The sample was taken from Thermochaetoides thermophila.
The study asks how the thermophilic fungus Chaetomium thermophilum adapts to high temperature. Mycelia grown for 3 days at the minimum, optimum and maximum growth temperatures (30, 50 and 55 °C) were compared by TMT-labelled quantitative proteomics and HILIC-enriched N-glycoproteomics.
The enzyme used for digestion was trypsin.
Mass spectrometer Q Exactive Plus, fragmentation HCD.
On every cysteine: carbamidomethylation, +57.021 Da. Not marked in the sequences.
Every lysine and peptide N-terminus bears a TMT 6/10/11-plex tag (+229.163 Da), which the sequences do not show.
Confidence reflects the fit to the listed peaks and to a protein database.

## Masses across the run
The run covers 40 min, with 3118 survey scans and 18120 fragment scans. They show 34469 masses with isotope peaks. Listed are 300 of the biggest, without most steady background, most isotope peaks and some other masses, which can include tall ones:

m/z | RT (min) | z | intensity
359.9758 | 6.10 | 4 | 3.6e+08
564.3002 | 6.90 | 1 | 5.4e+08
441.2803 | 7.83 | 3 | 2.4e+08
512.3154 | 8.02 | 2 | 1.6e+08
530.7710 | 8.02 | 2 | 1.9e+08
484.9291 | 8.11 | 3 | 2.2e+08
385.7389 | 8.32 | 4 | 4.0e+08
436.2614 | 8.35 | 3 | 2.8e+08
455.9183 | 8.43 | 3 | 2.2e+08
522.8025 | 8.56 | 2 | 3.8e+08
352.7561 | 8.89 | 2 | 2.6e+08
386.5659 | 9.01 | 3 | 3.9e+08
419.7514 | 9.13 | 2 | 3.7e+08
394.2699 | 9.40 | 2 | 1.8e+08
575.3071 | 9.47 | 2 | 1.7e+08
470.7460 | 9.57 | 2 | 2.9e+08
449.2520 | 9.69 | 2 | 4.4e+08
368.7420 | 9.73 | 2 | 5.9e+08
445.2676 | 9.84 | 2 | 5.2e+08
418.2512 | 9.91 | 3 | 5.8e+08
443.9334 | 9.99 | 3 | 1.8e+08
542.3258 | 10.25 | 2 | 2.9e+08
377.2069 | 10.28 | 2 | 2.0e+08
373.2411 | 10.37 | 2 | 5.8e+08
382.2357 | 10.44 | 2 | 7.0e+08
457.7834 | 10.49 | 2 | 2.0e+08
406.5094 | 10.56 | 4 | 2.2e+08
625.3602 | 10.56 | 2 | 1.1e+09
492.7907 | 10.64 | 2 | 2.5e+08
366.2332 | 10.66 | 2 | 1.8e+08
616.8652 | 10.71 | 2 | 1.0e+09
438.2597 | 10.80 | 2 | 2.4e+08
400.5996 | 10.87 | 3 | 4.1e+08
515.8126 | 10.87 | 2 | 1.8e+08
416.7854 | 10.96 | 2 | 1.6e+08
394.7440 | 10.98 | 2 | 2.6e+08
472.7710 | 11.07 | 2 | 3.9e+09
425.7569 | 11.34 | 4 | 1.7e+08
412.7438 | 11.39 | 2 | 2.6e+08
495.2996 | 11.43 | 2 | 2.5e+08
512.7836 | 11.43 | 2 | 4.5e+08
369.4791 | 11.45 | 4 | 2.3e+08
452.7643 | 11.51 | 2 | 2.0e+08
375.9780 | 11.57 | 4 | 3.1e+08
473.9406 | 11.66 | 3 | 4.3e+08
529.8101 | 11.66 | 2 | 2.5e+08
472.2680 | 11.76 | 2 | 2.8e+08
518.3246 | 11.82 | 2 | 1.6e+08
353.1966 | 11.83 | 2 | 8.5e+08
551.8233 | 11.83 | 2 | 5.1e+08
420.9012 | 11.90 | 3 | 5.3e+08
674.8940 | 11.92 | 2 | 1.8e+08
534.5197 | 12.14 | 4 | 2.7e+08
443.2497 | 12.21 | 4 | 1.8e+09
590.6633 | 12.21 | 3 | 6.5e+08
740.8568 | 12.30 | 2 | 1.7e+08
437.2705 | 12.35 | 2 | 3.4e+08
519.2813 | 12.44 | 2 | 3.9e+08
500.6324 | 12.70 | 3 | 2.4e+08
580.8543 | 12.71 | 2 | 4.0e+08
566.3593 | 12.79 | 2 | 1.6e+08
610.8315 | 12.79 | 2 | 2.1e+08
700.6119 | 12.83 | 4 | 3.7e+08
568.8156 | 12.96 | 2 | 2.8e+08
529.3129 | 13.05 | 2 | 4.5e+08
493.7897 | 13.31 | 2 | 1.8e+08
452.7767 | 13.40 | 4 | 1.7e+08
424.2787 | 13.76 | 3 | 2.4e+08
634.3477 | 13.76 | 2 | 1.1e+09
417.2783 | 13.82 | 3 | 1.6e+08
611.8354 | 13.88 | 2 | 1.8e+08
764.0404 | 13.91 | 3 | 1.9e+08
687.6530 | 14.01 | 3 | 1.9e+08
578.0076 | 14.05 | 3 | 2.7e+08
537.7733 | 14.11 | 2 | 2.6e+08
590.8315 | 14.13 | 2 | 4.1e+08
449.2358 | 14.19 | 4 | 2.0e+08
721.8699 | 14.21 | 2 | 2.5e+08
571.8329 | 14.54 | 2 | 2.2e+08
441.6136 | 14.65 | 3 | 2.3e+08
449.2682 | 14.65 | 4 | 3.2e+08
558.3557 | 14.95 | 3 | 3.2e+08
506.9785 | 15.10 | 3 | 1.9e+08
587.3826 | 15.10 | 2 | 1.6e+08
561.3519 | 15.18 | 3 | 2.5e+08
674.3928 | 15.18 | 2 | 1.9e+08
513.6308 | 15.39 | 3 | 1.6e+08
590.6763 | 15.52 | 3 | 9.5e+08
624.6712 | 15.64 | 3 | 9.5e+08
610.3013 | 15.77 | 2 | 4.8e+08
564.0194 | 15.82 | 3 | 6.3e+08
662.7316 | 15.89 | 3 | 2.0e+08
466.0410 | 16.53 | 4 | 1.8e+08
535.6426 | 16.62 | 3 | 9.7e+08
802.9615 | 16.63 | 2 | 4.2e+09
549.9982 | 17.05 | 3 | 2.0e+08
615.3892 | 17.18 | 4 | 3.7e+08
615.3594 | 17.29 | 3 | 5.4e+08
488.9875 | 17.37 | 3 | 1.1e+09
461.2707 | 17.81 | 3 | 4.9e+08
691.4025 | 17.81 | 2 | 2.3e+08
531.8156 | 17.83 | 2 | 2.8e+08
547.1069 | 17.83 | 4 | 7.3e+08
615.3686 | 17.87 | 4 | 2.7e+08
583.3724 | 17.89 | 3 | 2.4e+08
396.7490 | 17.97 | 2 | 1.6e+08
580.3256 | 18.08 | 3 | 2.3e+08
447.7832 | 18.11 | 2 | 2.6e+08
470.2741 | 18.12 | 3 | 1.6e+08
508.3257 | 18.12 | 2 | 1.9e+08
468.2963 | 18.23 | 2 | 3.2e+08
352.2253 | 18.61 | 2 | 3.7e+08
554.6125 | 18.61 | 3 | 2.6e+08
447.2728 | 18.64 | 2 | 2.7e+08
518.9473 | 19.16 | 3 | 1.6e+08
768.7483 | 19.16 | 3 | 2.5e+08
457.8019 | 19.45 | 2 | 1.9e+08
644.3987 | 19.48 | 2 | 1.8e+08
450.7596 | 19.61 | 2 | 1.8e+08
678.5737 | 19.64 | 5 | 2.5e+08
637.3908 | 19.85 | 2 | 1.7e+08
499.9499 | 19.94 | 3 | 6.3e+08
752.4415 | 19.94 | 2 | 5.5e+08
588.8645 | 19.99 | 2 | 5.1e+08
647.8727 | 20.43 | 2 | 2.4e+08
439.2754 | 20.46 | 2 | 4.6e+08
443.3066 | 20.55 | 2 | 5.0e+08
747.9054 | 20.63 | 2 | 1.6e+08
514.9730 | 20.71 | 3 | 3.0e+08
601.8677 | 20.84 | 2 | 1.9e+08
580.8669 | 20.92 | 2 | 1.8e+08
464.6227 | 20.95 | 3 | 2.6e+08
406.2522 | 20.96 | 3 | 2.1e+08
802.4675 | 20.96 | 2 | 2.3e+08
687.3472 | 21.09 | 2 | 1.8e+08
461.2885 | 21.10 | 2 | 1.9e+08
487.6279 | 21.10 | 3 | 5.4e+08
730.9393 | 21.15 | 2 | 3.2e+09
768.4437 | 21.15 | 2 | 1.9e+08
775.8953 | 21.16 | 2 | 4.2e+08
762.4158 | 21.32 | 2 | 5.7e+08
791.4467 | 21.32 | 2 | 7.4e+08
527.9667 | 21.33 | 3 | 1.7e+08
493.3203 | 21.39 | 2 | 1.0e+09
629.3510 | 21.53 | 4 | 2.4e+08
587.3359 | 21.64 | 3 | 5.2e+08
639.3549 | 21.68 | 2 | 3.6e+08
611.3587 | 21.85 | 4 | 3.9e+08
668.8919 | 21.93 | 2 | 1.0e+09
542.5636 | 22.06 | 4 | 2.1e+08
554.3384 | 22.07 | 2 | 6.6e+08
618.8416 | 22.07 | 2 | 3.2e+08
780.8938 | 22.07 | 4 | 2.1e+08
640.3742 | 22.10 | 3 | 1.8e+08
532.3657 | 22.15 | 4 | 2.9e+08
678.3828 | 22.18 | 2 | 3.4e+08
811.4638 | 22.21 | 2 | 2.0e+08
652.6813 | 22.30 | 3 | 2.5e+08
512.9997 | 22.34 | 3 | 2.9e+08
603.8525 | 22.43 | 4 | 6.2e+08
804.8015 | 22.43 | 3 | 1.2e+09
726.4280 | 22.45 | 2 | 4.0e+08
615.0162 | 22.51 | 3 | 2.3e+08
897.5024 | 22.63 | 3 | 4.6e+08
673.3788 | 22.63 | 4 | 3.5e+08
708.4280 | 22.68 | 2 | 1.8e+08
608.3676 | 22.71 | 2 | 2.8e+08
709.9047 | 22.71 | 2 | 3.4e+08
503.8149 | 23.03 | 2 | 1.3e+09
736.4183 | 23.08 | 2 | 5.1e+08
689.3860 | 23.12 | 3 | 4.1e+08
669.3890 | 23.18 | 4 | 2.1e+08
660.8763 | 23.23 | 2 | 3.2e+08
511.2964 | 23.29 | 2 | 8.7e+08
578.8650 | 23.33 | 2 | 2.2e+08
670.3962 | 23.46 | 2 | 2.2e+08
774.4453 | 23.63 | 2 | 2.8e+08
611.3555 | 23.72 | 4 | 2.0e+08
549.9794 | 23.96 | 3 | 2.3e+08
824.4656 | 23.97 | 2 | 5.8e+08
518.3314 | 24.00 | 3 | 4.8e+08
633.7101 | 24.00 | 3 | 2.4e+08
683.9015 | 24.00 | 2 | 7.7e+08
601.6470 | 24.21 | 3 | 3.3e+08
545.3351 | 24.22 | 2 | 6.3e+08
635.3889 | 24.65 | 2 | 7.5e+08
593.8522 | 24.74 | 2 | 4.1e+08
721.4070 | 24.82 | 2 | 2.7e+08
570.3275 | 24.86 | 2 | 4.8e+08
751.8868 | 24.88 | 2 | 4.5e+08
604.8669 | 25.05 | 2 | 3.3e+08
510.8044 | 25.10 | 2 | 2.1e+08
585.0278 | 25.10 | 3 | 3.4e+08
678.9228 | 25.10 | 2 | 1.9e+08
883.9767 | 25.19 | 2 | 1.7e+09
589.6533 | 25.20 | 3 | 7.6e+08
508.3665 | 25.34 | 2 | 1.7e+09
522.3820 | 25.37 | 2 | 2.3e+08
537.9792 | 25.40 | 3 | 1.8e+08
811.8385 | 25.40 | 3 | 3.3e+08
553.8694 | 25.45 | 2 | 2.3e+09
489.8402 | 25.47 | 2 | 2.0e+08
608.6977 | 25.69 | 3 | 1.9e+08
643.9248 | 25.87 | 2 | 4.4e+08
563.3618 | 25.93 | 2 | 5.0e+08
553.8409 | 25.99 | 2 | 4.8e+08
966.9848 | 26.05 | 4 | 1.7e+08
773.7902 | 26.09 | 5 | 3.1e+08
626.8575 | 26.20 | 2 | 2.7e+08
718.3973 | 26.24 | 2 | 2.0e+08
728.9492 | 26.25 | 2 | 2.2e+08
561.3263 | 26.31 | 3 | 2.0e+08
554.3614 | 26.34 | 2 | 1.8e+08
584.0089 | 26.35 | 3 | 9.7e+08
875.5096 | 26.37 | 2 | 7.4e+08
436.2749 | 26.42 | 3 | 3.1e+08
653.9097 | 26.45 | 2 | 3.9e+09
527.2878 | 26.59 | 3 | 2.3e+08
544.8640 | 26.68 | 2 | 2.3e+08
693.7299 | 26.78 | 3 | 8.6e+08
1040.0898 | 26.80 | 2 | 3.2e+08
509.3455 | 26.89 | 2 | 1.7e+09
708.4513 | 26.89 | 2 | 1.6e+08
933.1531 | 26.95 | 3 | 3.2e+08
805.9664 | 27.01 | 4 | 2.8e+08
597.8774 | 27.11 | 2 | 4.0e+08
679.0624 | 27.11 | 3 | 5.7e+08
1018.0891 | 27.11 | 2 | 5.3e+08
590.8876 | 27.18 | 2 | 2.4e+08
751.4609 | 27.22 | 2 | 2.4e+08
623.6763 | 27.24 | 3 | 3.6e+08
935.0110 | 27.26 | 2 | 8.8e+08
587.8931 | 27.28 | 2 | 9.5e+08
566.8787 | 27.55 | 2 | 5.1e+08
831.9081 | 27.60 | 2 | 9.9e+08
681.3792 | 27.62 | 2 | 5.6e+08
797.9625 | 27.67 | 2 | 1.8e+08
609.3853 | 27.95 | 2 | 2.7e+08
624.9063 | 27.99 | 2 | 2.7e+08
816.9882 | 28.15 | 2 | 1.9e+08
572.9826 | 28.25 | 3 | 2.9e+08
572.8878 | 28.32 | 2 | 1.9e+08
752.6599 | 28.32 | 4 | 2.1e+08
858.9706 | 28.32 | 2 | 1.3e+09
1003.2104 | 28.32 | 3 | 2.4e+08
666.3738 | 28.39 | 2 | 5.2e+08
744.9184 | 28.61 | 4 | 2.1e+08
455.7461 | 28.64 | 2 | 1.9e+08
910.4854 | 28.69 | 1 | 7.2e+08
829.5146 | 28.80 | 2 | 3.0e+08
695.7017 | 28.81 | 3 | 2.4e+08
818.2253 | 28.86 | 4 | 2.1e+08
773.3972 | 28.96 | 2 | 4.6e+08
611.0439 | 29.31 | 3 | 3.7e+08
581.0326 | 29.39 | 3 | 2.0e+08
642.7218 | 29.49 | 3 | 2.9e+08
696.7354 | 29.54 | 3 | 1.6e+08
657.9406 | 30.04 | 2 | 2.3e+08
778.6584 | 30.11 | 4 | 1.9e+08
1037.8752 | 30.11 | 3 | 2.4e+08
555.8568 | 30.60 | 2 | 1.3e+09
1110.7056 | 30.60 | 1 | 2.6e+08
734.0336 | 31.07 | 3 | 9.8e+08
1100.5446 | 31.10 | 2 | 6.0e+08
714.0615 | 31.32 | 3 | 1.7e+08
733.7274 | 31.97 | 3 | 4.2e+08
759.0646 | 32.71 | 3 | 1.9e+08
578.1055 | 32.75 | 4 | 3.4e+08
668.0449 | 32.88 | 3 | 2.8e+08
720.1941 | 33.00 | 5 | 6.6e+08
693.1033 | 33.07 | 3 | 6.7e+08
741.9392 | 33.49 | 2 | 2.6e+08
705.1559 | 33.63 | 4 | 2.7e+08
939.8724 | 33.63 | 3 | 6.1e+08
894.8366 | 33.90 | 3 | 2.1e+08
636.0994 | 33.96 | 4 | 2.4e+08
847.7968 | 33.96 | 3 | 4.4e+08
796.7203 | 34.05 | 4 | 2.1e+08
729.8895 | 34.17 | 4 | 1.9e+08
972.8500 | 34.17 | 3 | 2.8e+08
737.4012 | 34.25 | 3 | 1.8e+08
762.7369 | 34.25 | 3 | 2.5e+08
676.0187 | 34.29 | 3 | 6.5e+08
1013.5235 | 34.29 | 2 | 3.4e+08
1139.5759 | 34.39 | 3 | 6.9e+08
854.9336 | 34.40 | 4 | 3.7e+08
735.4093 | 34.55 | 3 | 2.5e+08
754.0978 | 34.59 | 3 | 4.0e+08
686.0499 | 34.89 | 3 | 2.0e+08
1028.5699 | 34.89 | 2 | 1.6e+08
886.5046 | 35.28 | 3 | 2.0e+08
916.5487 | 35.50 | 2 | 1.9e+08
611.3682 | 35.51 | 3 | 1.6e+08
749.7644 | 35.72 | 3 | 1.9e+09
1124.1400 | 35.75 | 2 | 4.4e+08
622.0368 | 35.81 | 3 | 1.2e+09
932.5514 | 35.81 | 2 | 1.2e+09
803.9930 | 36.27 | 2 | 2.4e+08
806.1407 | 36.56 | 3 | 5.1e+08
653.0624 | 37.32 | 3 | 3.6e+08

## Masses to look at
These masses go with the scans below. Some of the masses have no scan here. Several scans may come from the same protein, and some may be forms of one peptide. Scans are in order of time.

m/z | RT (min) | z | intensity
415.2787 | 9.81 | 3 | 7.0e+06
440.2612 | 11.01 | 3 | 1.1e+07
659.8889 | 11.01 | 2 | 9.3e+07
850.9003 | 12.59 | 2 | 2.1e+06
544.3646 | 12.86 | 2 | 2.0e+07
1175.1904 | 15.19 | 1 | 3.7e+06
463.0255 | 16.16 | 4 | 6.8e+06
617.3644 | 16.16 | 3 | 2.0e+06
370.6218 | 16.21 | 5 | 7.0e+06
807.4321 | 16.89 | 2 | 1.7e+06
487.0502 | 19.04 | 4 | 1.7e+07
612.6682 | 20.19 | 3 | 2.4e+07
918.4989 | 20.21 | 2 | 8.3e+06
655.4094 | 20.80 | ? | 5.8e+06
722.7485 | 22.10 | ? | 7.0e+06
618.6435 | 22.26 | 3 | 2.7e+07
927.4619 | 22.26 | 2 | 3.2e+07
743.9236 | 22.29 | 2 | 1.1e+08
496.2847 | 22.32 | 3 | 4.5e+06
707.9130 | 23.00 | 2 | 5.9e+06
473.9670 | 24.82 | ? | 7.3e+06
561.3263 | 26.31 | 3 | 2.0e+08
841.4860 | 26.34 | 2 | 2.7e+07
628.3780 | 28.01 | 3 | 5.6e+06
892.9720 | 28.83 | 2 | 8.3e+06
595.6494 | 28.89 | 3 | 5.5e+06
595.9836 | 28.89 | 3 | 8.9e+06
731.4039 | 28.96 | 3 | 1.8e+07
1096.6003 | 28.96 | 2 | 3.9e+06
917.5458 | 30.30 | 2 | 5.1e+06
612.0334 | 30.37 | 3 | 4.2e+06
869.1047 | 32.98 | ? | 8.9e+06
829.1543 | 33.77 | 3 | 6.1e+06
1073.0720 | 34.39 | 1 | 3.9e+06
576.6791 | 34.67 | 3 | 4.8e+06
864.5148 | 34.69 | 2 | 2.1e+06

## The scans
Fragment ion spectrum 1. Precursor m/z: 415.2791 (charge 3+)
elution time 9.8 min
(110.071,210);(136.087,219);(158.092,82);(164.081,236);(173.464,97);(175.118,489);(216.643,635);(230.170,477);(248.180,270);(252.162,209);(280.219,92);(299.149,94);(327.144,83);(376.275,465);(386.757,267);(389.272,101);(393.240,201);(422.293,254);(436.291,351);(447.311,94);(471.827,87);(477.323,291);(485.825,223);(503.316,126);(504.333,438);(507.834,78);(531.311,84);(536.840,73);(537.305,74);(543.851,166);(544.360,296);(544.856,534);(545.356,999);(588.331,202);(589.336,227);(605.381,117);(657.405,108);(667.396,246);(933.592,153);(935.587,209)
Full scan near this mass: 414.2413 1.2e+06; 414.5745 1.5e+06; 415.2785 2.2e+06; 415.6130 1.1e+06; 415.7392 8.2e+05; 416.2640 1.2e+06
Possible peptides:
  KANVVVR - 98%
Assignments: 158.092 (y1-NH3+) | 175.118 (y1+) | 230.170 (tag ion) | 386.757 (b3++) | 436.291 (b4++) | 485.825 (b5++) | 657.405 (y6+)

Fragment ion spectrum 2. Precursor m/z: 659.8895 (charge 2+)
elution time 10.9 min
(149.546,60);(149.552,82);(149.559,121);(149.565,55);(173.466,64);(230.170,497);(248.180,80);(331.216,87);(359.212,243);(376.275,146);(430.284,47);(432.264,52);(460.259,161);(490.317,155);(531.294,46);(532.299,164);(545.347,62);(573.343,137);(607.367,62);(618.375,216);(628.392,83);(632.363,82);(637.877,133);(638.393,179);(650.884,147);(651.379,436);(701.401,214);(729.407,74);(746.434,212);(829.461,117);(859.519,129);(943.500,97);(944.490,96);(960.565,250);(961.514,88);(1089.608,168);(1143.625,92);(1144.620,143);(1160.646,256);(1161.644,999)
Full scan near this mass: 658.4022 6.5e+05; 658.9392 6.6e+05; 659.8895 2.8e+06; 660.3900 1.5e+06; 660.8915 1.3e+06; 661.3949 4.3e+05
Possible peptides:
  ETLQQNK - 99%
Assignments: 230.170 (tag ion) | 331.216 (a1+) | 359.212 (b1+) | 376.275 (y1+) | 432.264 (a2+) | 460.259 (b2+) | 490.317 (y2+) | 545.347 (a3+) | 573.343 (b3+) | 618.375 (y3+) | 650.884 (prec-H2O++) | 651.379 (prec-NH3++) | 701.401 (b4+) | 729.407 (y4-NH3+) | 746.434 (y4+) | 829.461 (b5+) | 859.519 (y5+) | 943.500 (b6+) | 960.565 (y6+)

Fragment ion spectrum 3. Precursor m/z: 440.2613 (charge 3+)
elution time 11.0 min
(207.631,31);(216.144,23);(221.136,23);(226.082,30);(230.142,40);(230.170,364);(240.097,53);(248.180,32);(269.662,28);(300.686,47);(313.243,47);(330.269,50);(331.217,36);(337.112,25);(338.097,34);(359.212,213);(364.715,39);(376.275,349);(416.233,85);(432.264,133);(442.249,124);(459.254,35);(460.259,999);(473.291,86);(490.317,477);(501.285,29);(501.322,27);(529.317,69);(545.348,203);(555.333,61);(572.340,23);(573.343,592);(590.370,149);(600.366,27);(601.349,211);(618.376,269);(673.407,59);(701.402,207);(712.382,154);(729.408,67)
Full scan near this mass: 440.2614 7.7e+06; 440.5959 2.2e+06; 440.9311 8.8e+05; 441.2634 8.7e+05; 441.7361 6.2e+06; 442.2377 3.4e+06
Same neutral mass as scan 2, in a different charge state and at about the same time. Recurring here: that scan's b1+, b2+, b3+, b4+, y1+, y2+ and y3+.
Possible peptides:
  ETLQQNK - 99%
Assignments: 230.170 (tag ion) | 331.217 (a1+) | 359.212 (b1+) | 376.275 (y1+) | 432.264 (a2+) | 442.249 (b2-H2O+) | 460.259 (b2+) | 473.291 (y2-NH3+) | 490.317 (y2+) | 545.348 (a3+) | 555.333 (b3-H2O+) | 573.343 (b3+) | 600.366 (y3-H2O+) | 601.349 (y3-NH3+) | 618.376 (y3+) | 673.407 (a4+) | 701.402 (b4+) | 729.408 (y4-NH3+)

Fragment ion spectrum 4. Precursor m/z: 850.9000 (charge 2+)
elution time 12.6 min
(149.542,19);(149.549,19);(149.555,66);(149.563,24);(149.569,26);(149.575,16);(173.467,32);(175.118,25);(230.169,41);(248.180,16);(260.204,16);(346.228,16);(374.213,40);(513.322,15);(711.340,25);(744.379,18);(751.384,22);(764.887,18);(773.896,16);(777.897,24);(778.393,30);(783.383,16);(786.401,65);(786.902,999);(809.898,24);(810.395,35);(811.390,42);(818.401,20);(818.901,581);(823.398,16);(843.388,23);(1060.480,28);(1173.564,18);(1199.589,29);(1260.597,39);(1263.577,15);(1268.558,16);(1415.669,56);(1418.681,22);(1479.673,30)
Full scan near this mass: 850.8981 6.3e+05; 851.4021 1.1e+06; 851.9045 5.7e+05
Possible peptides:
  M(ox)SICNM(ox)SIEAGAR - 60%
Assignments: 175.118 (y1+) | 230.169 (tag ion) | 374.213 (y4+) | 513.322 (b3-CH4SO+) | 818.901 (prec-CH4SO++) | 1060.480 (y10-CH4SO+) | 1173.564 (y11-CH4SO+) | 1260.597 (y12-CH4SO+)

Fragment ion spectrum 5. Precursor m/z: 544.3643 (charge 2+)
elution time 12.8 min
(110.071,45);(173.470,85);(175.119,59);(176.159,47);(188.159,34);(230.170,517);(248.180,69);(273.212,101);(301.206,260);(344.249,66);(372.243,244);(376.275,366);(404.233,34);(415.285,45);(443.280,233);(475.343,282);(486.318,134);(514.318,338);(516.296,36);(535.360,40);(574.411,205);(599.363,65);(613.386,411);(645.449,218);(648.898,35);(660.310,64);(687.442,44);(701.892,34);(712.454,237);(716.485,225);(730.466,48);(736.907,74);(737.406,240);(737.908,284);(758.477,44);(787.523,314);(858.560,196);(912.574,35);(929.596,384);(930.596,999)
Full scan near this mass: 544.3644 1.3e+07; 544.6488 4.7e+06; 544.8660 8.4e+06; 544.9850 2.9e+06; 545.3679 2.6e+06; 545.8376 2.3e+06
Possible peptides:
  AAAAVVK - 99%
Assignments: 230.170 (tag ion) | 273.212 (a1+) | 301.206 (b1+) | 344.249 (a2+) | 372.243 (b2+) | 376.275 (y1+) | 415.285 (a3+) | 443.280 (b3+) | 475.343 (y2+) | 514.318 (b4+) | 535.360 (prec-H2O++) | 574.411 (y3+) | 613.386 (b5+) | 645.449 (y4+) | 712.454 (b6+) | 716.485 (y5+) | 787.523 (y6+)

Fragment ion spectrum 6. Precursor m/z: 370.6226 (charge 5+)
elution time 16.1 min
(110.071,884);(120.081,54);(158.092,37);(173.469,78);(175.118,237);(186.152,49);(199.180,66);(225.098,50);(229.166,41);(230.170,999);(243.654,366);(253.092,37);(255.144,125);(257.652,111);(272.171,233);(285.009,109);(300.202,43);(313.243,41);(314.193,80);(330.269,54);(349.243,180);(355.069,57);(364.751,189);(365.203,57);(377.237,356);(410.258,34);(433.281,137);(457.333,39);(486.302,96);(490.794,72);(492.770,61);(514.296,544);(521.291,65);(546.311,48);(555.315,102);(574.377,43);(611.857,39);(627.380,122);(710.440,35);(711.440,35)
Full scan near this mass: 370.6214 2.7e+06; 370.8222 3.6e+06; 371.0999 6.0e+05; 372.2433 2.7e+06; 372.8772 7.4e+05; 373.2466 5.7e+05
Possible peptides:
  FHLLEDHKVPR - 99%
Assignments: 110.071 (immonium H) | 120.081 (immonium F) | 158.092 (y1-NH3+) | 175.118 (y1+) | 225.098 (int(DH-CO)) | 230.170 (tag ion) | 253.092 (int(DH)) | 255.144 (y2-NH3+) | 257.652 (b2++) | 272.171 (y2+) | 314.193 (b3++) | 349.243 (a1+) | 364.751 (y4++) | 377.237 (b1+) | 433.281 (y5++) | 457.333 (int(KV)) | 486.302 (a2+) | 490.794 (y6++) | 492.770 (b6++) | 514.296 (b2+) | 546.311 (y7-H2O++) | 555.315 (y7++) | 611.857 (y8++) | 627.380 (b3+)

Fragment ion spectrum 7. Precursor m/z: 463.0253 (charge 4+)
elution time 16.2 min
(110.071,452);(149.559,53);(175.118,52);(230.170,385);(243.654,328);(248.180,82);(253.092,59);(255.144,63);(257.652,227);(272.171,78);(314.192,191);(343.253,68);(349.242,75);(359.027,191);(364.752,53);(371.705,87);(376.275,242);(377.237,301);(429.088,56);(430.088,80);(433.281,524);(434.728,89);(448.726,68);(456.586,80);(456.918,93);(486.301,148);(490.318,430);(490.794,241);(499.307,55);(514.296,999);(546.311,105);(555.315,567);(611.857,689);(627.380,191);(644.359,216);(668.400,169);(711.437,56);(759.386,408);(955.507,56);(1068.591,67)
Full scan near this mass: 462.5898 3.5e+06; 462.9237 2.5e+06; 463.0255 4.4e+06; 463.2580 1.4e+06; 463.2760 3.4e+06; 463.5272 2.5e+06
The same neutral mass as scan 6, at another charge and at about the same time. Recurring here: that scan's b3++, y1+, y2+, y4++, y5++, y6++, y7++ and y8++.
Possible peptides:
  FHLLEDHKVPR - 99%
Assignments: 110.071 (immonium H) | 175.118 (y1+) | 230.170 (tag ion) | 253.092 (int(DH)) | 255.144 (y2-NH3+) | 257.652 (b2++) | 272.171 (y2+) | 314.192 (b3++) | 349.242 (a1+) | 364.752 (y4++) | 377.237 (b1+) | 433.281 (y5++) | 486.301 (a2+) | 490.794 (y6++) | 514.296 (b2+) | 546.311 (y7-H2O++) | 555.315 (y7++) | 611.857 (y8++) | 627.380 (b3+) | 668.400 (y9++)

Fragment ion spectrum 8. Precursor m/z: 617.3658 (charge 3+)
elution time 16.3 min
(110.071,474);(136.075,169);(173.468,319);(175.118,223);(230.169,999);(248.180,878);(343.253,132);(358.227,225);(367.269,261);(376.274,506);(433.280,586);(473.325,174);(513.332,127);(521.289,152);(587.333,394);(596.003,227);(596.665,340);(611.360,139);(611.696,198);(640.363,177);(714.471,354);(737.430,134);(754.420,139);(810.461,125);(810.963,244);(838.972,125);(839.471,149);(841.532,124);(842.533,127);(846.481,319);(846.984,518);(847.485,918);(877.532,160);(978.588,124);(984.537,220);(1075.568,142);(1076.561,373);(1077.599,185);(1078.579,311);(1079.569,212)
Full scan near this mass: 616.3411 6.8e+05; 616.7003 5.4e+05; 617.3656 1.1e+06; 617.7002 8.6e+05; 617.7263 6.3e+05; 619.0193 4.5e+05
Possible peptides:
  LLDSESAGDKK - 20%
  IARPGMEHKVPR via the M+1 peak - 20%
Assignments (top candidate): 230.169 (tag ion) | 343.253 (b1+) | 367.269 (y2++) | 376.274 (y1+) | 611.360 (prec-H2O+++) | 611.696 (prec-H2O+++ iso1) | 640.363 (y8++) | 754.420 (y10++)

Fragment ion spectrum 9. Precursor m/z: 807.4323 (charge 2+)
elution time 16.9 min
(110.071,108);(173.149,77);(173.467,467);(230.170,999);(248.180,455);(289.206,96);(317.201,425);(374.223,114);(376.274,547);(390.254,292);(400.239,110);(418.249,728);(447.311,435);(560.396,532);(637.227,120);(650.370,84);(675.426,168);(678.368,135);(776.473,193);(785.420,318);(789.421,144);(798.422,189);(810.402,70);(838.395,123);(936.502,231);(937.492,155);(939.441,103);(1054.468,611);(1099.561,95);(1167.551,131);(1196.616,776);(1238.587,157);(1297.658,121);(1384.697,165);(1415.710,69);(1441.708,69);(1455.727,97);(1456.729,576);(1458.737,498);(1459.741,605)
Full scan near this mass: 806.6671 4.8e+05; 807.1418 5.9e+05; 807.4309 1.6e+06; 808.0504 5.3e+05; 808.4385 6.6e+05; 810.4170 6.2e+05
Possible peptides:
  STPYCTDIAK - 99%
Assignments: 230.170 (tag ion) | 289.206 (a1+) | 317.201 (b1+) | 376.274 (y1+) | 390.254 (a2+) | 400.239 (b2-H2O+) | 418.249 (b2+) | 447.311 (y2+) | 560.396 (y3+) | 637.227 (int(PYCTD)) | 650.370 (a4+) | 675.426 (y4+) | 678.368 (b4+) | 776.473 (y5+) | 798.422 (prec-H2O++) | 810.402 (a5+) | 838.395 (b5+) | 936.502 (y6+) | 939.441 (b6+) | 1054.468 (b7+) | 1099.561 (y7+) | 1167.551 (b8+) | 1196.616 (y8+) | 1238.587 (b9+) | 1297.658 (y9+)

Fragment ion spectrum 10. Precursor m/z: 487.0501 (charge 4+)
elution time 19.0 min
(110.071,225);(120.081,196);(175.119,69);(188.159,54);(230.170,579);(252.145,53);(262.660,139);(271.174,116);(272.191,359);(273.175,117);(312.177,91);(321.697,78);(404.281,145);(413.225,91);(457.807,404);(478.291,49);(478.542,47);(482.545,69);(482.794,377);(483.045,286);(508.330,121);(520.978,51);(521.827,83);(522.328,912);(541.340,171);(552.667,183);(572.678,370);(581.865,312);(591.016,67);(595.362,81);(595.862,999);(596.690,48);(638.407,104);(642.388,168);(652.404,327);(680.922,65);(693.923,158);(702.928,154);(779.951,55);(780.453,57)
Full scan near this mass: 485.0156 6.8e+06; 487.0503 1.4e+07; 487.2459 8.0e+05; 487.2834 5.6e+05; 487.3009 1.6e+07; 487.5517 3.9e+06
Possible peptides: no peptide assigned

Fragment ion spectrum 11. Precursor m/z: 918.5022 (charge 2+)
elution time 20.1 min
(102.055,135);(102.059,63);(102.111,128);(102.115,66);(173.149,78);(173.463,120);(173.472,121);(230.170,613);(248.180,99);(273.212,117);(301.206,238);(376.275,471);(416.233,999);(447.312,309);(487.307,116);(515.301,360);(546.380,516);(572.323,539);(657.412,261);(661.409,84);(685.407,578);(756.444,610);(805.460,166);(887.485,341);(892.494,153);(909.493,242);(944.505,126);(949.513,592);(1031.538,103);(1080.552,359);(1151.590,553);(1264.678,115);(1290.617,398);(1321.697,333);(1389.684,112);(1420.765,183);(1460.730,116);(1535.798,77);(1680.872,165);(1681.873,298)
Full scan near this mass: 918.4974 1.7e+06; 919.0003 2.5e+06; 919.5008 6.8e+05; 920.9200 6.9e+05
Possible peptides:
  ADVGIAMGSGSDVAK - 99%
Assignments: 230.170 (tag ion) | 273.212 (a1+) | 301.206 (b1+) | 376.275 (y1+) | 416.233 (b2+) | 447.312 (y2+) | 487.307 (a3+) | 515.301 (b3+) | 546.380 (y3+) | 572.323 (b4+) | 657.412 (a5+) | 661.409 (y4+) | 685.407 (b5+) | 756.444 (b6+) | 805.460 (y6+) | 887.485 (b7+) | 892.494 (y7+) | 909.493 (prec-H2O++) | 944.505 (b8+) | 949.513 (y8+) | 1031.538 (b9+) | 1080.552 (y9+) | 1151.590 (y10+) | 1264.678 (y11+) | 1290.617 (b12+) | 1321.697 (y12+) | 1389.684 (b13+) | 1420.765 (y13+) | 1460.730 (b14+) | 1535.798 (y14+)

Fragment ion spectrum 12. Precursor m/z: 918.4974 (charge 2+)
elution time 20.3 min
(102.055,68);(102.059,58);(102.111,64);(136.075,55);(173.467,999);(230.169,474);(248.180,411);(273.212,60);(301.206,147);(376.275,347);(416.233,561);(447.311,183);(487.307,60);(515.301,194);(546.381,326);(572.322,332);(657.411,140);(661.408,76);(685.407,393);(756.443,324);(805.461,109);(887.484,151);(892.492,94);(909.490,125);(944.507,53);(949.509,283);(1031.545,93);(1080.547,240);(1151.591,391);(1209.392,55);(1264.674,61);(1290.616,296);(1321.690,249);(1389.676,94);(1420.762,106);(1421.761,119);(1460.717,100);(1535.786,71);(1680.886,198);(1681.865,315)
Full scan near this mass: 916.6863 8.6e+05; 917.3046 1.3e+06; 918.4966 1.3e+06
Same precursor as scan 11 and at about the same time. Recurring here: scan 11's y7+, y8+, y9+, y10+, y11+, y12+, y13+ and y14+.
Possible peptides:
  ADVGIAMGSGSDVAK - 99%
Assignments: 230.169 (tag ion) | 273.212 (a1+) | 301.206 (b1+) | 376.275 (y1+) | 416.233 (b2+) | 447.311 (y2+) | 487.307 (a3+) | 515.301 (b3+) | 546.381 (y3+) | 572.322 (b4+) | 657.411 (a5+) | 661.408 (y4+) | 685.407 (b5+) | 756.443 (b6+) | 805.461 (y6+) | 887.484 (b7+) | 892.492 (y7+) | 909.490 (prec-H2O++) | 944.507 (b8+) | 949.509 (y8+) | 1031.545 (b9+) | 1080.547 (y9+) | 1151.591 (y10+) | 1264.674 (y11+) | 1290.616 (b12+) | 1321.690 (y12+) | 1389.676 (b13+) | 1420.762 (y13+) | 1421.761 (y13+ iso1) | 1460.717 (b14+) | 1535.786 (y14+)

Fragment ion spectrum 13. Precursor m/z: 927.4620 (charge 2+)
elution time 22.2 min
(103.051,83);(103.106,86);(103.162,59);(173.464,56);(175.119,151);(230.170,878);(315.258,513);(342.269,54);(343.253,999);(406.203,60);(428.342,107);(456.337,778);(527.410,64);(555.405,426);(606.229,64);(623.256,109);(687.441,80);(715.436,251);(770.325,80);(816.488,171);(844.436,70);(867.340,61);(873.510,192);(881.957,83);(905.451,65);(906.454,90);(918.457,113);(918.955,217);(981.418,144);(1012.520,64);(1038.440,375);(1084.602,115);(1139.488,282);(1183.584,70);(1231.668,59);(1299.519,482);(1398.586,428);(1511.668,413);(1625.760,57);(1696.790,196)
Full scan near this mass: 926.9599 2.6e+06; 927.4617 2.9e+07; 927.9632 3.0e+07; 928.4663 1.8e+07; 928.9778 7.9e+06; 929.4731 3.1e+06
Possible peptides:
  IIVCTGPNFGCGSSR - 99%
Assignments: 175.119 (y1+) | 230.170 (tag ion) | 315.258 (a1+) | 343.253 (b1+) | 406.203 (y4+) | 428.342 (a2+) | 456.337 (b2+) | 527.410 (a3+) | 555.405 (b3+) | 606.229 (y6-NH3+) | 623.256 (y6+) | 687.441 (a4+) | 715.436 (b4+) | 770.325 (y7+) | 816.488 (b5+) | 867.340 (y8-NH3+) | 873.510 (b6+) | 918.457 (prec-H2O++) | 918.955 (prec-NH3++) | 981.418 (y9+) | 1038.440 (y10+) | 1084.602 (b8+) | 1139.488 (y11+) | 1231.668 (b9+) | 1299.519 (y12+) | 1398.586 (y13+) | 1511.668 (y14+)

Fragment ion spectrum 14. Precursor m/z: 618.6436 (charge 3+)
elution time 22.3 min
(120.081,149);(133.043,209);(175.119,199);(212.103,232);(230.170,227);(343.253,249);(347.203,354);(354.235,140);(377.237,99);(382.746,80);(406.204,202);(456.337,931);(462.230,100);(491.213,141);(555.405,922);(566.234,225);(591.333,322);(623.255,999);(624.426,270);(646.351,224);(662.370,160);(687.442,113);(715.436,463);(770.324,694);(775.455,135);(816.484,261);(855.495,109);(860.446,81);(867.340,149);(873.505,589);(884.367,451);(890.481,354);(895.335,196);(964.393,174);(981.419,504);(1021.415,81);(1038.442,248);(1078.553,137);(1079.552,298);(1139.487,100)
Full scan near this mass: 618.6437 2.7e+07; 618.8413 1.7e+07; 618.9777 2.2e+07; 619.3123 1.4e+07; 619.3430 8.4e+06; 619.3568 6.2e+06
The same neutral mass as scan 13, in a different charge state and at about the same time. Shared peaks include that scan's b6+, y1+, y4+, y6+, y7+, y9+, y10+ and y11+.
Possible peptides:
  IIVCTGPNFGCGSSR - 99%
Assignments: 120.081 (immonium F) | 133.043 (immonium C(cam)) | 175.119 (y1+) | 212.103 (int(PN)) | 230.170 (tag ion) | 343.253 (b1+) | 406.204 (y4+) | 456.337 (b2+) | 491.213 (y9++) | 555.405 (b3+) | 566.234 (y5+) | 623.255 (y6+) | 687.442 (a4+) | 715.436 (b4+) | 770.324 (y7+) | 816.484 (b5+) | 855.495 (b6-H2O+) | 867.340 (y8-NH3+) | 873.505 (b6+) | 884.367 (y8+) | 964.393 (y9-NH3+) | 981.419 (y9+) | 1021.415 (y10-NH3+) | 1038.442 (y10+) | 1139.487 (y11+)

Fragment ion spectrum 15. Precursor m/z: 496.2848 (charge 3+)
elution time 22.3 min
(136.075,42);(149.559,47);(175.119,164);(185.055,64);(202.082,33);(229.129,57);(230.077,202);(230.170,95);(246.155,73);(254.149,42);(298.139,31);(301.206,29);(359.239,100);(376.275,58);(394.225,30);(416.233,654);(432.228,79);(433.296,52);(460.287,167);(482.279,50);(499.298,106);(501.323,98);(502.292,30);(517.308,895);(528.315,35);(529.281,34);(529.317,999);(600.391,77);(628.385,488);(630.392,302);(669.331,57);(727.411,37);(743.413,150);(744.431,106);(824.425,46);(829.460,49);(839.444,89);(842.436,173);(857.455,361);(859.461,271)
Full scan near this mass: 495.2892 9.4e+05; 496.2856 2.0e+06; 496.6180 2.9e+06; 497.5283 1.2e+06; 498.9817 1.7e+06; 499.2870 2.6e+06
Possible peptides:
  ADLVN(deam)NLGTIAR - 99%
Assignments: 175.119 (y1+) | 202.082 (int(N(deam)N-CO)) | 229.129 (y2-NH3+) | 230.077 (int(N(deam)N)) | 230.170 (tag ion) | 246.155 (y2+) | 301.206 (b1+) | 359.239 (y3+) | 416.233 (b2+) | 460.287 (y4+) | 499.298 (y5-H2O+) | 501.323 (a3+) | 517.308 (y5+) | 529.317 (b3+) | 600.391 (a4+) | 628.385 (b4+) | 630.392 (y6+) | 727.411 (y7-NH3+) | 743.413 (b5+) | 744.431 (y7+) | 829.460 (a6+) | 839.444 (b6-H2O+) | 842.436 (y8-NH3+) | 857.455 (b6+) | 859.461 (y8+)

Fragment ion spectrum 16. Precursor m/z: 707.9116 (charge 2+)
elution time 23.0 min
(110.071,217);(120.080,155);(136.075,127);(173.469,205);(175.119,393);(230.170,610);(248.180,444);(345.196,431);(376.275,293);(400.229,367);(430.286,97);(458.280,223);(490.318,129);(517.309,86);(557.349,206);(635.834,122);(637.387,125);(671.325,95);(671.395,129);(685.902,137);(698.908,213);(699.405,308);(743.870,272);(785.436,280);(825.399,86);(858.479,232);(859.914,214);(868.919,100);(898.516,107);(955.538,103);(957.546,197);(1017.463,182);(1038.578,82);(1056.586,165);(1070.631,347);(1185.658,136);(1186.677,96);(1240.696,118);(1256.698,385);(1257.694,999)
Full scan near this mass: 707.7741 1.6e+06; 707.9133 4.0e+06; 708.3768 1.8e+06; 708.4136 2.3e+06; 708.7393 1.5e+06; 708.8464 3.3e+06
Compared with scan 15, the neutral mass is about 72.02 Da lighter. Recurring here: scan 15's y1+ and y5+. Moved by the same mass: that scan's b5+ to 671.395 (b4+ here), b6+ to 785.436 (b5+ here).
Possible peptides:
  DLVNNLGTIAR - 99%
Assignments: 175.119 (y1+) | 230.170 (tag ion) | 345.196 (b1+) | 430.286 (a2+) | 458.280 (b2+) | 517.309 (y5+) | 557.349 (b3+) | 671.395 (b4+) | 698.908 (prec-H2O++) | 699.405 (prec-NH3++) | 785.436 (b5+) | 858.479 (y8+) | 898.516 (b6+) | 955.538 (b7+) | 957.546 (y9+) | 1038.578 (b8-H2O+) | 1056.586 (b8+) | 1070.631 (y10+)

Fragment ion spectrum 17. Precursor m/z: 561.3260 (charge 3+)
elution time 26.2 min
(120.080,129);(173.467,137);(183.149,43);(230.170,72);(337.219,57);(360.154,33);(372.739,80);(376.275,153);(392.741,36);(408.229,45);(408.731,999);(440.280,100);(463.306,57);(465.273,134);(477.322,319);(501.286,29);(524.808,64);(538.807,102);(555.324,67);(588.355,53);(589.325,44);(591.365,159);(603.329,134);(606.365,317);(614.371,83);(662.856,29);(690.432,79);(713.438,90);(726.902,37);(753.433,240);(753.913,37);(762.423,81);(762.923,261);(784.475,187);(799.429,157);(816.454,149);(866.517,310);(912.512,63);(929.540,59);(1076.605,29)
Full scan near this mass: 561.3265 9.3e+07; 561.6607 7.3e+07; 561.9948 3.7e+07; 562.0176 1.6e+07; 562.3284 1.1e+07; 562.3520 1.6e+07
Possible peptides:
  RAPFDLFETK - 99%
Assignments: 120.080 (immonium F) | 230.170 (tag ion) | 360.154 (int(PFD)) | 376.275 (y1+) | 408.731 (b5++) | 440.280 (b2-NH3+) | 465.273 (b6++) | 477.322 (y2+) | 538.807 (b7++) | 555.324 (prec-H2O+++) | 588.355 (y3-H2O+) | 603.329 (b8++) | 606.365 (y3+) | 753.433 (y4+) | 799.429 (b5-NH3+) | 816.454 (b5+) | 866.517 (y5+) | 912.512 (b6-NH3+) | 929.540 (b6+) | 1076.605 (b7+)
Probable co-eluting peptide: AAELVAPIVGASK [z=3] - 463.306 (y2+) | 501.286 (b3+) | 591.365 (y4+) | 614.371 (b4+) | 690.432 (y5+) | 713.438 (b5+) | 784.475 (b6+)

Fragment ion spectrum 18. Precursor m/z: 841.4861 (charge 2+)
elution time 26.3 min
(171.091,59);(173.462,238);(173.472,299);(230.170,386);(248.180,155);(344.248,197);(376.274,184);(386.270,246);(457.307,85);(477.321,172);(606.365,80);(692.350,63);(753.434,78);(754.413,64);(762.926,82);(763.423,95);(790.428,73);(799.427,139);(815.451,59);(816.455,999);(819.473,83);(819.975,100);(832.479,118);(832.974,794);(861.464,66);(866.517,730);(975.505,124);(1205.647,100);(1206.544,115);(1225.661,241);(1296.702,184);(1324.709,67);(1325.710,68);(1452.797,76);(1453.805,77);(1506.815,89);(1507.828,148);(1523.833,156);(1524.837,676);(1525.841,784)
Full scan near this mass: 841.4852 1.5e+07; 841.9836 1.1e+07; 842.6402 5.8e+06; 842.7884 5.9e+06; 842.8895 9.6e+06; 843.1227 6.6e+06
Same neutral mass as scan 17, at another charge and at about the same time. Recurring here: that scan's b5+, y1+, y2+, y3+, y4+ and y5+.
Possible peptides:
  RAPFDLFETK - 99%
Assignments: 230.170 (tag ion) | 376.274 (y1+) | 386.270 (b1+) | 457.307 (b2+) | 477.321 (y2+) | 606.365 (y3+) | 753.434 (y4+) | 799.427 (b5-NH3+) | 816.455 (b5+) | 832.479 (prec-H2O++) | 832.974 (prec-NH3++) | 866.517 (y5+) | 1205.647 (b8+) | 1225.661 (y8+) | 1296.702 (y9+)

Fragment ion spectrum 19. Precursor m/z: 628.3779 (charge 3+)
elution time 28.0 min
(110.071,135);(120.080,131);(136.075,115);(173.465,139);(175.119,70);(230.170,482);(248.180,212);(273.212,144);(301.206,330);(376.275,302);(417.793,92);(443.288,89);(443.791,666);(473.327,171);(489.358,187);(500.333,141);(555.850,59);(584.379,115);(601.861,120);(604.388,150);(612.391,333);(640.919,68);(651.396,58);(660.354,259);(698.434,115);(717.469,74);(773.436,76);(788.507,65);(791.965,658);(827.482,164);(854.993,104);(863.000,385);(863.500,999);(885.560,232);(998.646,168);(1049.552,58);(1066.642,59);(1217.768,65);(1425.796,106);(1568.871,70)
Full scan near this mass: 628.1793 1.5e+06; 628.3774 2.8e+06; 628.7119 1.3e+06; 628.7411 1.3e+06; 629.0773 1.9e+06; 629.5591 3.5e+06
Possible peptides:
  APFDLFETKK - 99%
Assignments: 120.080 (immonium F) | 230.170 (tag ion) | 273.212 (a1+) | 301.206 (b1+) | 376.275 (y1+) | 417.793 (y3++) | 555.850 (y5++) | 612.391 (y6++) | 660.354 (b4+) | 773.436 (b5+) | 791.965 (y9++) | 1049.552 (b7+)

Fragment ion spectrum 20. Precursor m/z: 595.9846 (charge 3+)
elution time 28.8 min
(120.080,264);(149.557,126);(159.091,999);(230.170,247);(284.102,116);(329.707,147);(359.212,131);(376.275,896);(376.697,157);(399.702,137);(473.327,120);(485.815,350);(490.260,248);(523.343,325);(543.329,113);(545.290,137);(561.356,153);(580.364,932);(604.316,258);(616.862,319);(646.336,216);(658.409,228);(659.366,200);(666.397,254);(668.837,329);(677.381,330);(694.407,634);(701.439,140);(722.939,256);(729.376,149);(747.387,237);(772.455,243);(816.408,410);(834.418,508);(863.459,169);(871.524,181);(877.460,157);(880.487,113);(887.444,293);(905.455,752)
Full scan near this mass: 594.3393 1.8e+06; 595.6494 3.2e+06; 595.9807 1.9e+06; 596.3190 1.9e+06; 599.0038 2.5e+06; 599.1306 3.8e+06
Possible peptides:
  EWTTSAWNGFK via the M+1 peak - 99%
Assignments: 120.080 (immonium F) | 159.091 (immonium W) | 230.170 (tag ion) | 359.212 (b1+) | 376.275 (y1+) | 523.343 (y2+) | 545.290 (b2+) | 580.364 (y3+) | 646.336 (b3+) | 677.381 (y4-NH3+) | 694.407 (y4+) | 729.376 (b4-H2O+) | 747.387 (b4+) | 816.408 (b5-H2O+) | 834.418 (b5+) | 863.459 (y5-NH3+) | 877.460 (a6+) | 880.487 (y5+) | 887.444 (b6-H2O+) | 905.455 (b6+)

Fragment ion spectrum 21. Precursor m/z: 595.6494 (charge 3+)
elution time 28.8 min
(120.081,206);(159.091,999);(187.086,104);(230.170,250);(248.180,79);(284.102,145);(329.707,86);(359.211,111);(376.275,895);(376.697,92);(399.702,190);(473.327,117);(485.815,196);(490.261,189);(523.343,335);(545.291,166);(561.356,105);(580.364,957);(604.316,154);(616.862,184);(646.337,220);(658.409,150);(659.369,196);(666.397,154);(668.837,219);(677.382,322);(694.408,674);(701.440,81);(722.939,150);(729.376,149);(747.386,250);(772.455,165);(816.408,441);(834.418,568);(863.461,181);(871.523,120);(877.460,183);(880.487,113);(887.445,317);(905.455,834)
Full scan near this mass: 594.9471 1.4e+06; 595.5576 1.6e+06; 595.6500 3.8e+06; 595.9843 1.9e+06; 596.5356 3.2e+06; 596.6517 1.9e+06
Possible peptides:
  EWTTSAWNGFK - 99%
Assignments: 120.081 (immonium F) | 159.091 (immonium W) | 230.170 (tag ion) | 359.211 (b1+) | 376.275 (y1+) | 523.343 (y2+) | 545.291 (b2+) | 580.364 (y3+) | 646.337 (b3+) | 677.382 (y4-NH3+) | 694.408 (y4+) | 729.376 (b4-H2O+) | 747.386 (b4+) | 816.408 (b5-H2O+) | 834.418 (b5+) | 863.461 (y5-NH3+) | 877.460 (a6+) | 880.487 (y5+) | 887.445 (b6-H2O+) | 905.455 (b6+)

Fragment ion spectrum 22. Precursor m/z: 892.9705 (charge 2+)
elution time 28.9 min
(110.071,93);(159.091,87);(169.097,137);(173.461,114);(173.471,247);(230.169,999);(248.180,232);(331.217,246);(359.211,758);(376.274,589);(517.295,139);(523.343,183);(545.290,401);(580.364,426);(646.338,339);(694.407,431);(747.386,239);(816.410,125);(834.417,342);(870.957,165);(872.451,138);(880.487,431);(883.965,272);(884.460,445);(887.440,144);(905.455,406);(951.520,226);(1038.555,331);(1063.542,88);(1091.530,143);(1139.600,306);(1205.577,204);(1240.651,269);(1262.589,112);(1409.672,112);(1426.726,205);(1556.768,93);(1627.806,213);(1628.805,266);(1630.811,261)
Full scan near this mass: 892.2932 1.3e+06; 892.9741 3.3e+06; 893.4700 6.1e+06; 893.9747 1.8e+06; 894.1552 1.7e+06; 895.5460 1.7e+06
The same neutral mass as scan 21, in a different charge state and at about the same time. Shared peaks include scan 21's b4+, b5+, b6+, y1+, y2+, y3+, y4+ and y5+.
Possible peptides:
  EWTTSAWNGFK - 99%
Assignments: 159.091 (immonium W) | 230.169 (tag ion) | 331.217 (a1+) | 359.211 (b1+) | 376.274 (y1+) | 517.295 (a2+) | 523.343 (y2+) | 545.290 (b2+) | 580.364 (y3+) | 646.338 (b3+) | 694.407 (y4+) | 747.386 (b4+) | 816.410 (b5-H2O+) | 834.417 (b5+) | 880.487 (y5+) | 883.965 (prec-H2O++) | 884.460 (prec-NH3++) | 887.440 (b6-H2O+) | 905.455 (b6+) | 951.520 (y6+) | 1038.555 (y7+) | 1063.542 (a7+) | 1091.530 (b7+) | 1139.600 (y8+) | 1205.577 (b8+) | 1240.651 (y9+) | 1262.589 (b9+) | 1409.672 (b10+) | 1426.726 (y10+)

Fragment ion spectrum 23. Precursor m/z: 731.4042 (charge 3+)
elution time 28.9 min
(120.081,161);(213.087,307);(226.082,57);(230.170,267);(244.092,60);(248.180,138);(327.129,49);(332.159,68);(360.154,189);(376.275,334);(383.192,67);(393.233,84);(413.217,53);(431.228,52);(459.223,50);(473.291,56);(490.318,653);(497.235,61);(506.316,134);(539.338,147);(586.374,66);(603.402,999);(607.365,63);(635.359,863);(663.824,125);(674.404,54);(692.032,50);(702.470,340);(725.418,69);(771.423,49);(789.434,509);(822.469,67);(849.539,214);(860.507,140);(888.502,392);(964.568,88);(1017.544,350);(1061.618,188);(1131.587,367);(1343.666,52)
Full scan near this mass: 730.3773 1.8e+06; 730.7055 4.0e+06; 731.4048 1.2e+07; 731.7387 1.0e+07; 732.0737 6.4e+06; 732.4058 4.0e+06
Possible peptides:
  YLEPGVENPDFVLNK - 99%
Assignments: 120.081 (immonium F) | 213.087 (int(PD)) | 226.082 (int(EN-H2O)) | 230.170 (tag ion) | 244.092 (int(EN)) | 327.129 (int(NPD)) | 360.154 (int(PDF)) | 376.275 (y1+) | 383.192 (int(EPGV)) | 393.233 (b1+) | 459.223 (int(PDFV)) | 473.291 (y2-NH3+) | 490.318 (y2+) | 497.235 (int(PGVEN)) | 506.316 (b2+) | 586.374 (y3-NH3+) | 603.402 (y3+) | 607.365 (a3+) | 635.359 (b3+) | 702.470 (y4+) | 771.423 (b5-H2O+) | 789.434 (b5+) | 849.539 (y5+) | 860.507 (a6+) | 888.502 (b6+) | 964.568 (y6+) | 1017.544 (b7+) | 1061.618 (y7+) | 1131.587 (b8+) | 1343.666 (b10+)

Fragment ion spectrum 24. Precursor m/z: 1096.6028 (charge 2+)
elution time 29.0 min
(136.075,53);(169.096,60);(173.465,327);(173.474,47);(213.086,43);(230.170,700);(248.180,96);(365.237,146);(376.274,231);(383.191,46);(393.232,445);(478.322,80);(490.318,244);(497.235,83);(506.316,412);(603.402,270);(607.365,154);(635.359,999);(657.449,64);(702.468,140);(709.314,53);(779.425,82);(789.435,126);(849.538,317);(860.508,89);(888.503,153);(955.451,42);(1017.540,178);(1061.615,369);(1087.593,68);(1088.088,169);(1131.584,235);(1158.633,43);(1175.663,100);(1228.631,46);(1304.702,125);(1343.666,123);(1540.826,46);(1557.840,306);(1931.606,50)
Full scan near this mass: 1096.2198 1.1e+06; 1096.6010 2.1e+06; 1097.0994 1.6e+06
The same neutral mass as scan 23, at another charge and at about the same time. The peaks in common include scan 23's b8+, b10+, y1+, y2+, y3+, y4+, y5+ and y7+.
Possible peptides:
  YLEPGVENPDFVLNK - 99%
Assignments: 136.075 (immonium Y) | 213.086 (int(PD)) | 230.170 (tag ion) | 365.237 (a1+) | 376.274 (y1+) | 383.191 (int(EPGV)) | 393.232 (b1+) | 478.322 (a2+) | 490.318 (y2+) | 497.235 (int(PGVEN)) | 506.316 (b2+) | 603.402 (y3+) | 607.365 (a3+) | 635.359 (b3+) | 702.468 (y4+) | 779.425 (y12++) | 789.435 (b5+) | 849.538 (y5+) | 860.508 (a6+) | 888.503 (b6+) | 1017.540 (b7+) | 1061.615 (y7+) | 1087.593 (prec-H2O++) | 1088.088 (prec-NH3++) | 1131.584 (b8+) | 1158.633 (y8-NH3+) | 1175.663 (y8+) | 1228.631 (b9+) | 1304.702 (y9+) | 1343.666 (b10+) | 1540.826 (y12-NH3+) | 1557.840 (y12+)

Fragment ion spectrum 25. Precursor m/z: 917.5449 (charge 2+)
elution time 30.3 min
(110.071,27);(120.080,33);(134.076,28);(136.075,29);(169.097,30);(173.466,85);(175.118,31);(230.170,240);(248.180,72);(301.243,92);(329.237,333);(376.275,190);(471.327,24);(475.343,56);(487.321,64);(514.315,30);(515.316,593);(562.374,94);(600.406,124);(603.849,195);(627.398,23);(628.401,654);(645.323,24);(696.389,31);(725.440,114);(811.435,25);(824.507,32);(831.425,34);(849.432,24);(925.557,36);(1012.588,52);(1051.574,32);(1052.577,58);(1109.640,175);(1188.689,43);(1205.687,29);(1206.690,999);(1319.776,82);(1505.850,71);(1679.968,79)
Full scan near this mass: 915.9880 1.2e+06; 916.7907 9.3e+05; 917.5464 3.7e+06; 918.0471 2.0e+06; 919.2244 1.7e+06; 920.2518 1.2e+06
Possible peptides:
  VWLPPSTVYSVK - 99%
Assignments: 136.075 (immonium Y) | 230.170 (tag ion) | 301.243 (a1+) | 329.237 (b1+) | 376.275 (y1+) | 475.343 (y2+) | 487.321 (a2+) | 515.316 (b2+) | 562.374 (y3+) | 600.406 (a3+) | 603.849 (y9++) | 628.401 (b3+) | 645.323 (int(PPSTVY)) | 725.440 (y4+) | 824.507 (y5+) | 925.557 (y6+) | 1012.588 (y7+) | 1188.689 (y9-H2O+) | 1206.690 (y9+) | 1319.776 (y10+) | 1505.850 (y11+)

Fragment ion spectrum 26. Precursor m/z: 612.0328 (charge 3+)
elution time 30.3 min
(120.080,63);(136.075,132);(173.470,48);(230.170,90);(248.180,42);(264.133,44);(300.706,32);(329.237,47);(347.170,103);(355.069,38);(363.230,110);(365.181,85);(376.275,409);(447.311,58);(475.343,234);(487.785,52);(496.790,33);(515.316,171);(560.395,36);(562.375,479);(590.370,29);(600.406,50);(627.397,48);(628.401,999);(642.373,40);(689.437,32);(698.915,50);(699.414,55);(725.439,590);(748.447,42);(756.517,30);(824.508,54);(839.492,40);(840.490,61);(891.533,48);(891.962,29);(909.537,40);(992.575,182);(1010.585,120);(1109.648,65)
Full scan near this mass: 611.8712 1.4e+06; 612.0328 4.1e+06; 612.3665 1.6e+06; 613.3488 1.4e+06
The same neutral mass as scan 25, in a different charge state and at about the same time. The peaks in common include scan 25's b1+, b2+, b3+, y1+, y2+, y3+, y4+ and y5+.
Possible peptides:
  VWLPPSTVYSVK - 99%
Assignments: 136.075 (immonium Y) | 230.170 (tag ion) | 329.237 (b1+) | 376.275 (y1+) | 475.343 (y2+) | 515.316 (b2+) | 562.375 (y3+) | 600.406 (a3+) | 628.401 (b3+) | 725.439 (y4+) | 824.508 (y5+) | 891.533 (b6-H2O+) | 909.537 (b6+) | 992.575 (b7-H2O+) | 1010.585 (b7+) | 1109.648 (b8+)

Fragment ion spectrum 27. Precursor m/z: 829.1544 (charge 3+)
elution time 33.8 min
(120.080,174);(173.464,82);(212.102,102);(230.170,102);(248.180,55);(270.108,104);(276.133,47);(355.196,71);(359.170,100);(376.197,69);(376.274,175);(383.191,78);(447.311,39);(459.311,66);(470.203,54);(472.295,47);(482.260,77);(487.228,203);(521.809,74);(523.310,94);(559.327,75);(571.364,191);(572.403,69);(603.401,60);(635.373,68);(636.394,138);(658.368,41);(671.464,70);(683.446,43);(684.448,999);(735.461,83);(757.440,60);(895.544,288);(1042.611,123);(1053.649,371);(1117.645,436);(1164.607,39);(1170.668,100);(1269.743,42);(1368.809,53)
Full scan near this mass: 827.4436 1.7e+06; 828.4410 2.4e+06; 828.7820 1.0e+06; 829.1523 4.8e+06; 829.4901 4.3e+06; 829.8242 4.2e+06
Possible peptides:
  IEVIPNFQVVPGDIVIM(ox)K - 99%
Assignments: 120.080 (immonium F) | 212.102 (int(PN)) | 230.170 (tag ion) | 270.108 (int(PGD)) | 276.133 (int(FQ)) | 359.170 (int(PNF)) | 376.274 (y1+) | 383.191 (int(PGDI)) | 459.311 (y2-CH4SO+) | 472.295 (b2+) | 482.260 (int(PGDIV)) | 487.228 (int(PNFQ)) | 523.310 (y2+) | 559.327 (y8++) | 571.364 (b3+) | 636.394 (y3+) | 671.464 (y4-CH4SO+) | 684.448 (b4+) | 735.461 (y4+) | 895.544 (b6+) | 1042.611 (b7+) | 1053.649 (y8-CH4SO+) | 1117.645 (y8+) | 1170.668 (b8+) | 1269.743 (b9+) | 1368.809 (b10+)

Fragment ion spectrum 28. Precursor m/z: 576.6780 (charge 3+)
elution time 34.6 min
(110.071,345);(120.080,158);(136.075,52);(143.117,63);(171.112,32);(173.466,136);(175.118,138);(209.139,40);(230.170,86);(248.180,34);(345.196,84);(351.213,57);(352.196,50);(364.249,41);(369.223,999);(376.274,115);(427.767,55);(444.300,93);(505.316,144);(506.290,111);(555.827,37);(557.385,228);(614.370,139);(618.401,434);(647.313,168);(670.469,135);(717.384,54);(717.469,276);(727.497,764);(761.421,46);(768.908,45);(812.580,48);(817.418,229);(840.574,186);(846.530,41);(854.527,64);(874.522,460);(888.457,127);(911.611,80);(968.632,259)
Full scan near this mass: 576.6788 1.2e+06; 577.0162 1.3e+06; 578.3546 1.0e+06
Possible peptides:
  LTLLGLAGIYDPPR - 99%
Assignments: 136.075 (immonium Y) | 143.117 (int(LG-CO)) | 171.112 (int(LG)) | 175.118 (y1+) | 230.170 (tag ion) | 351.213 (y3-H2O+) | 352.196 (y3-NH3+) | 369.223 (y3+) | 444.300 (b2+) | 557.385 (b3+) | 647.313 (y5+) | 670.469 (b4+) | 727.497 (b5+) | 812.580 (a6+) | 817.418 (y7+) | 840.574 (b6+) | 888.457 (y8+) | 911.611 (b7+) | 968.632 (b8+)

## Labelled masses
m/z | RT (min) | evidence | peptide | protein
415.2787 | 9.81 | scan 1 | KANVVVR | P-type Na(+) transporter (G0S451)
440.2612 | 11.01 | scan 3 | ETLQQNK | Heat shock protein hsp90-like protein (G0SH15)
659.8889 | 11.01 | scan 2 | ETLQQNK | Heat shock protein hsp90-like protein (G0SH15)
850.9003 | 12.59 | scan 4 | M(ox)SICNM(ox)SIEAGAR (uncertain) | 3-isopropylmalate dehydratase (G0S3Q4), if the peptide is right
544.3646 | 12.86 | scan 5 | AAAAVVK | 3-isopropylmalate dehydratase (G0S3Q4)
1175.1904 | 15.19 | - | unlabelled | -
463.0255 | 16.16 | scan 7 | FHLLEDHKVPR | P-type Na(+) transporter (G0S451)
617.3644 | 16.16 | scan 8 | LLDSESAGDKK (only a guess) | -
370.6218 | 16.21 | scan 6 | FHLLEDHKVPR | P-type Na(+) transporter (G0S451)
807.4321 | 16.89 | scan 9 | STPYCTDIAK | 2-oxoglutarate dehydrogenase, mitochondrial (G0RZ09)
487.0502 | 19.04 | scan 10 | unlabelled | -
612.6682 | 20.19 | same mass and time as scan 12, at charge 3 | ADVGIAMGSGSDVAK | P-type Na(+) transporter (G0S451)
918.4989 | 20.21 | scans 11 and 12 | ADVGIAMGSGSDVAK | P-type Na(+) transporter (G0S451)
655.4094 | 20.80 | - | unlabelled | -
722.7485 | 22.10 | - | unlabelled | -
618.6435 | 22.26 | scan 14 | IIVCTGPNFGCGSSR | 3-isopropylmalate dehydratase (G0S3Q4)
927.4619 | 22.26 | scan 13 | IIVCTGPNFGCGSSR | 3-isopropylmalate dehydratase (G0S3Q4)
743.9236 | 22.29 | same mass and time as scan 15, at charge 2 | ADLVN(deam)NLGTIAR | Heat shock protein hsp90-like protein (G0SH15)
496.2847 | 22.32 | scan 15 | ADLVN(deam)NLGTIAR | Heat shock protein hsp90-like protein (G0SH15)
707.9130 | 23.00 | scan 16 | DLVNNLGTIAR | Heat shock protein hsp90-like protein (G0SH15)
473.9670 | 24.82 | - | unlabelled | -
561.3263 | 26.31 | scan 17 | RAPFDLFETK | Heat shock protein hsp90-like protein (G0SH15)
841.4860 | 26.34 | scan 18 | RAPFDLFETK | Heat shock protein hsp90-like protein (G0SH15)
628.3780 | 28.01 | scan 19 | APFDLFETKK | Heat shock protein hsp90-like protein (G0SH15)
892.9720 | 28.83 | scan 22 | EWTTSAWNGFK | 2-oxoglutarate dehydrogenase, mitochondrial (G0RZ09)
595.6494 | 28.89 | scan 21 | EWTTSAWNGFK | 2-oxoglutarate dehydrogenase, mitochondrial (G0RZ09)
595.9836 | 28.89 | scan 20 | EWTTSAWNGFK via the M+1 peak | 2-oxoglutarate dehydrogenase, mitochondrial (G0RZ09)
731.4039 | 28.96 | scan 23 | YLEPGVENPDFVLNK | 3-isopropylmalate dehydratase (G0S3Q4)
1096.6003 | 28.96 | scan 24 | YLEPGVENPDFVLNK | 3-isopropylmalate dehydratase (G0S3Q4)
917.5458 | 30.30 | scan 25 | VWLPPSTVYSVK | P-type Na(+) transporter (G0S451)
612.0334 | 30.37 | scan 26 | VWLPPSTVYSVK | P-type Na(+) transporter (G0S451)
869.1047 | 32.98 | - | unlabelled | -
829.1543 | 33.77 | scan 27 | IEVIPNFQVVPGDIVIM(ox)K | P-type Na(+) transporter (G0S451)
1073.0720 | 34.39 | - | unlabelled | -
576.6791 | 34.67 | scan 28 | LTLLGLAGIYDPPR | P-type Na(+) transporter (G0S451)
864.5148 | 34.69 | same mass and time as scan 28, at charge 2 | LTLLGLAGIYDPPR | P-type Na(+) transporter (G0S451)

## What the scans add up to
- Scans 1, 6, 7, 11, 12, 25, 26, 27 and 28: 6 peptides of P-type Na(+) transporter (CTHT_0030720, G0S451, Chaetomium thermophilum). These scans cover residues 130-147, 355-361, 393-404, 663-676, 792-806 and 1078-1088 of its 1158 residues.
- Scans 2, 3, 15, 16, 17, 18 and 19: 5 peptides of Heat shock protein hsp90-like protein (CTHT_0068330, G0SH15, Chaetomium thermophilum). These scans cover residues 88-99, 327-337 and 382-388 of its 709 residues.
- Scans 5, 13, 14, 23 and 24: 3 peptides of 3-isopropylmalate dehydratase (CTHT_0030240, G0S3Q4, Chaetomium thermophilum). These scans cover residues 370-376, 592-606 and 614-628 of its 783 residues. Scan 4 may belong here too.
- Scans 9, 20, 21 and 22: 2 peptides of 2-oxoglutarate dehydrogenase, mitochondrial (CTHT_0001270, G0RZ09, Chaetomium thermophilum). These scans cover residues 471-480 and 596-606 of its 1042 residues.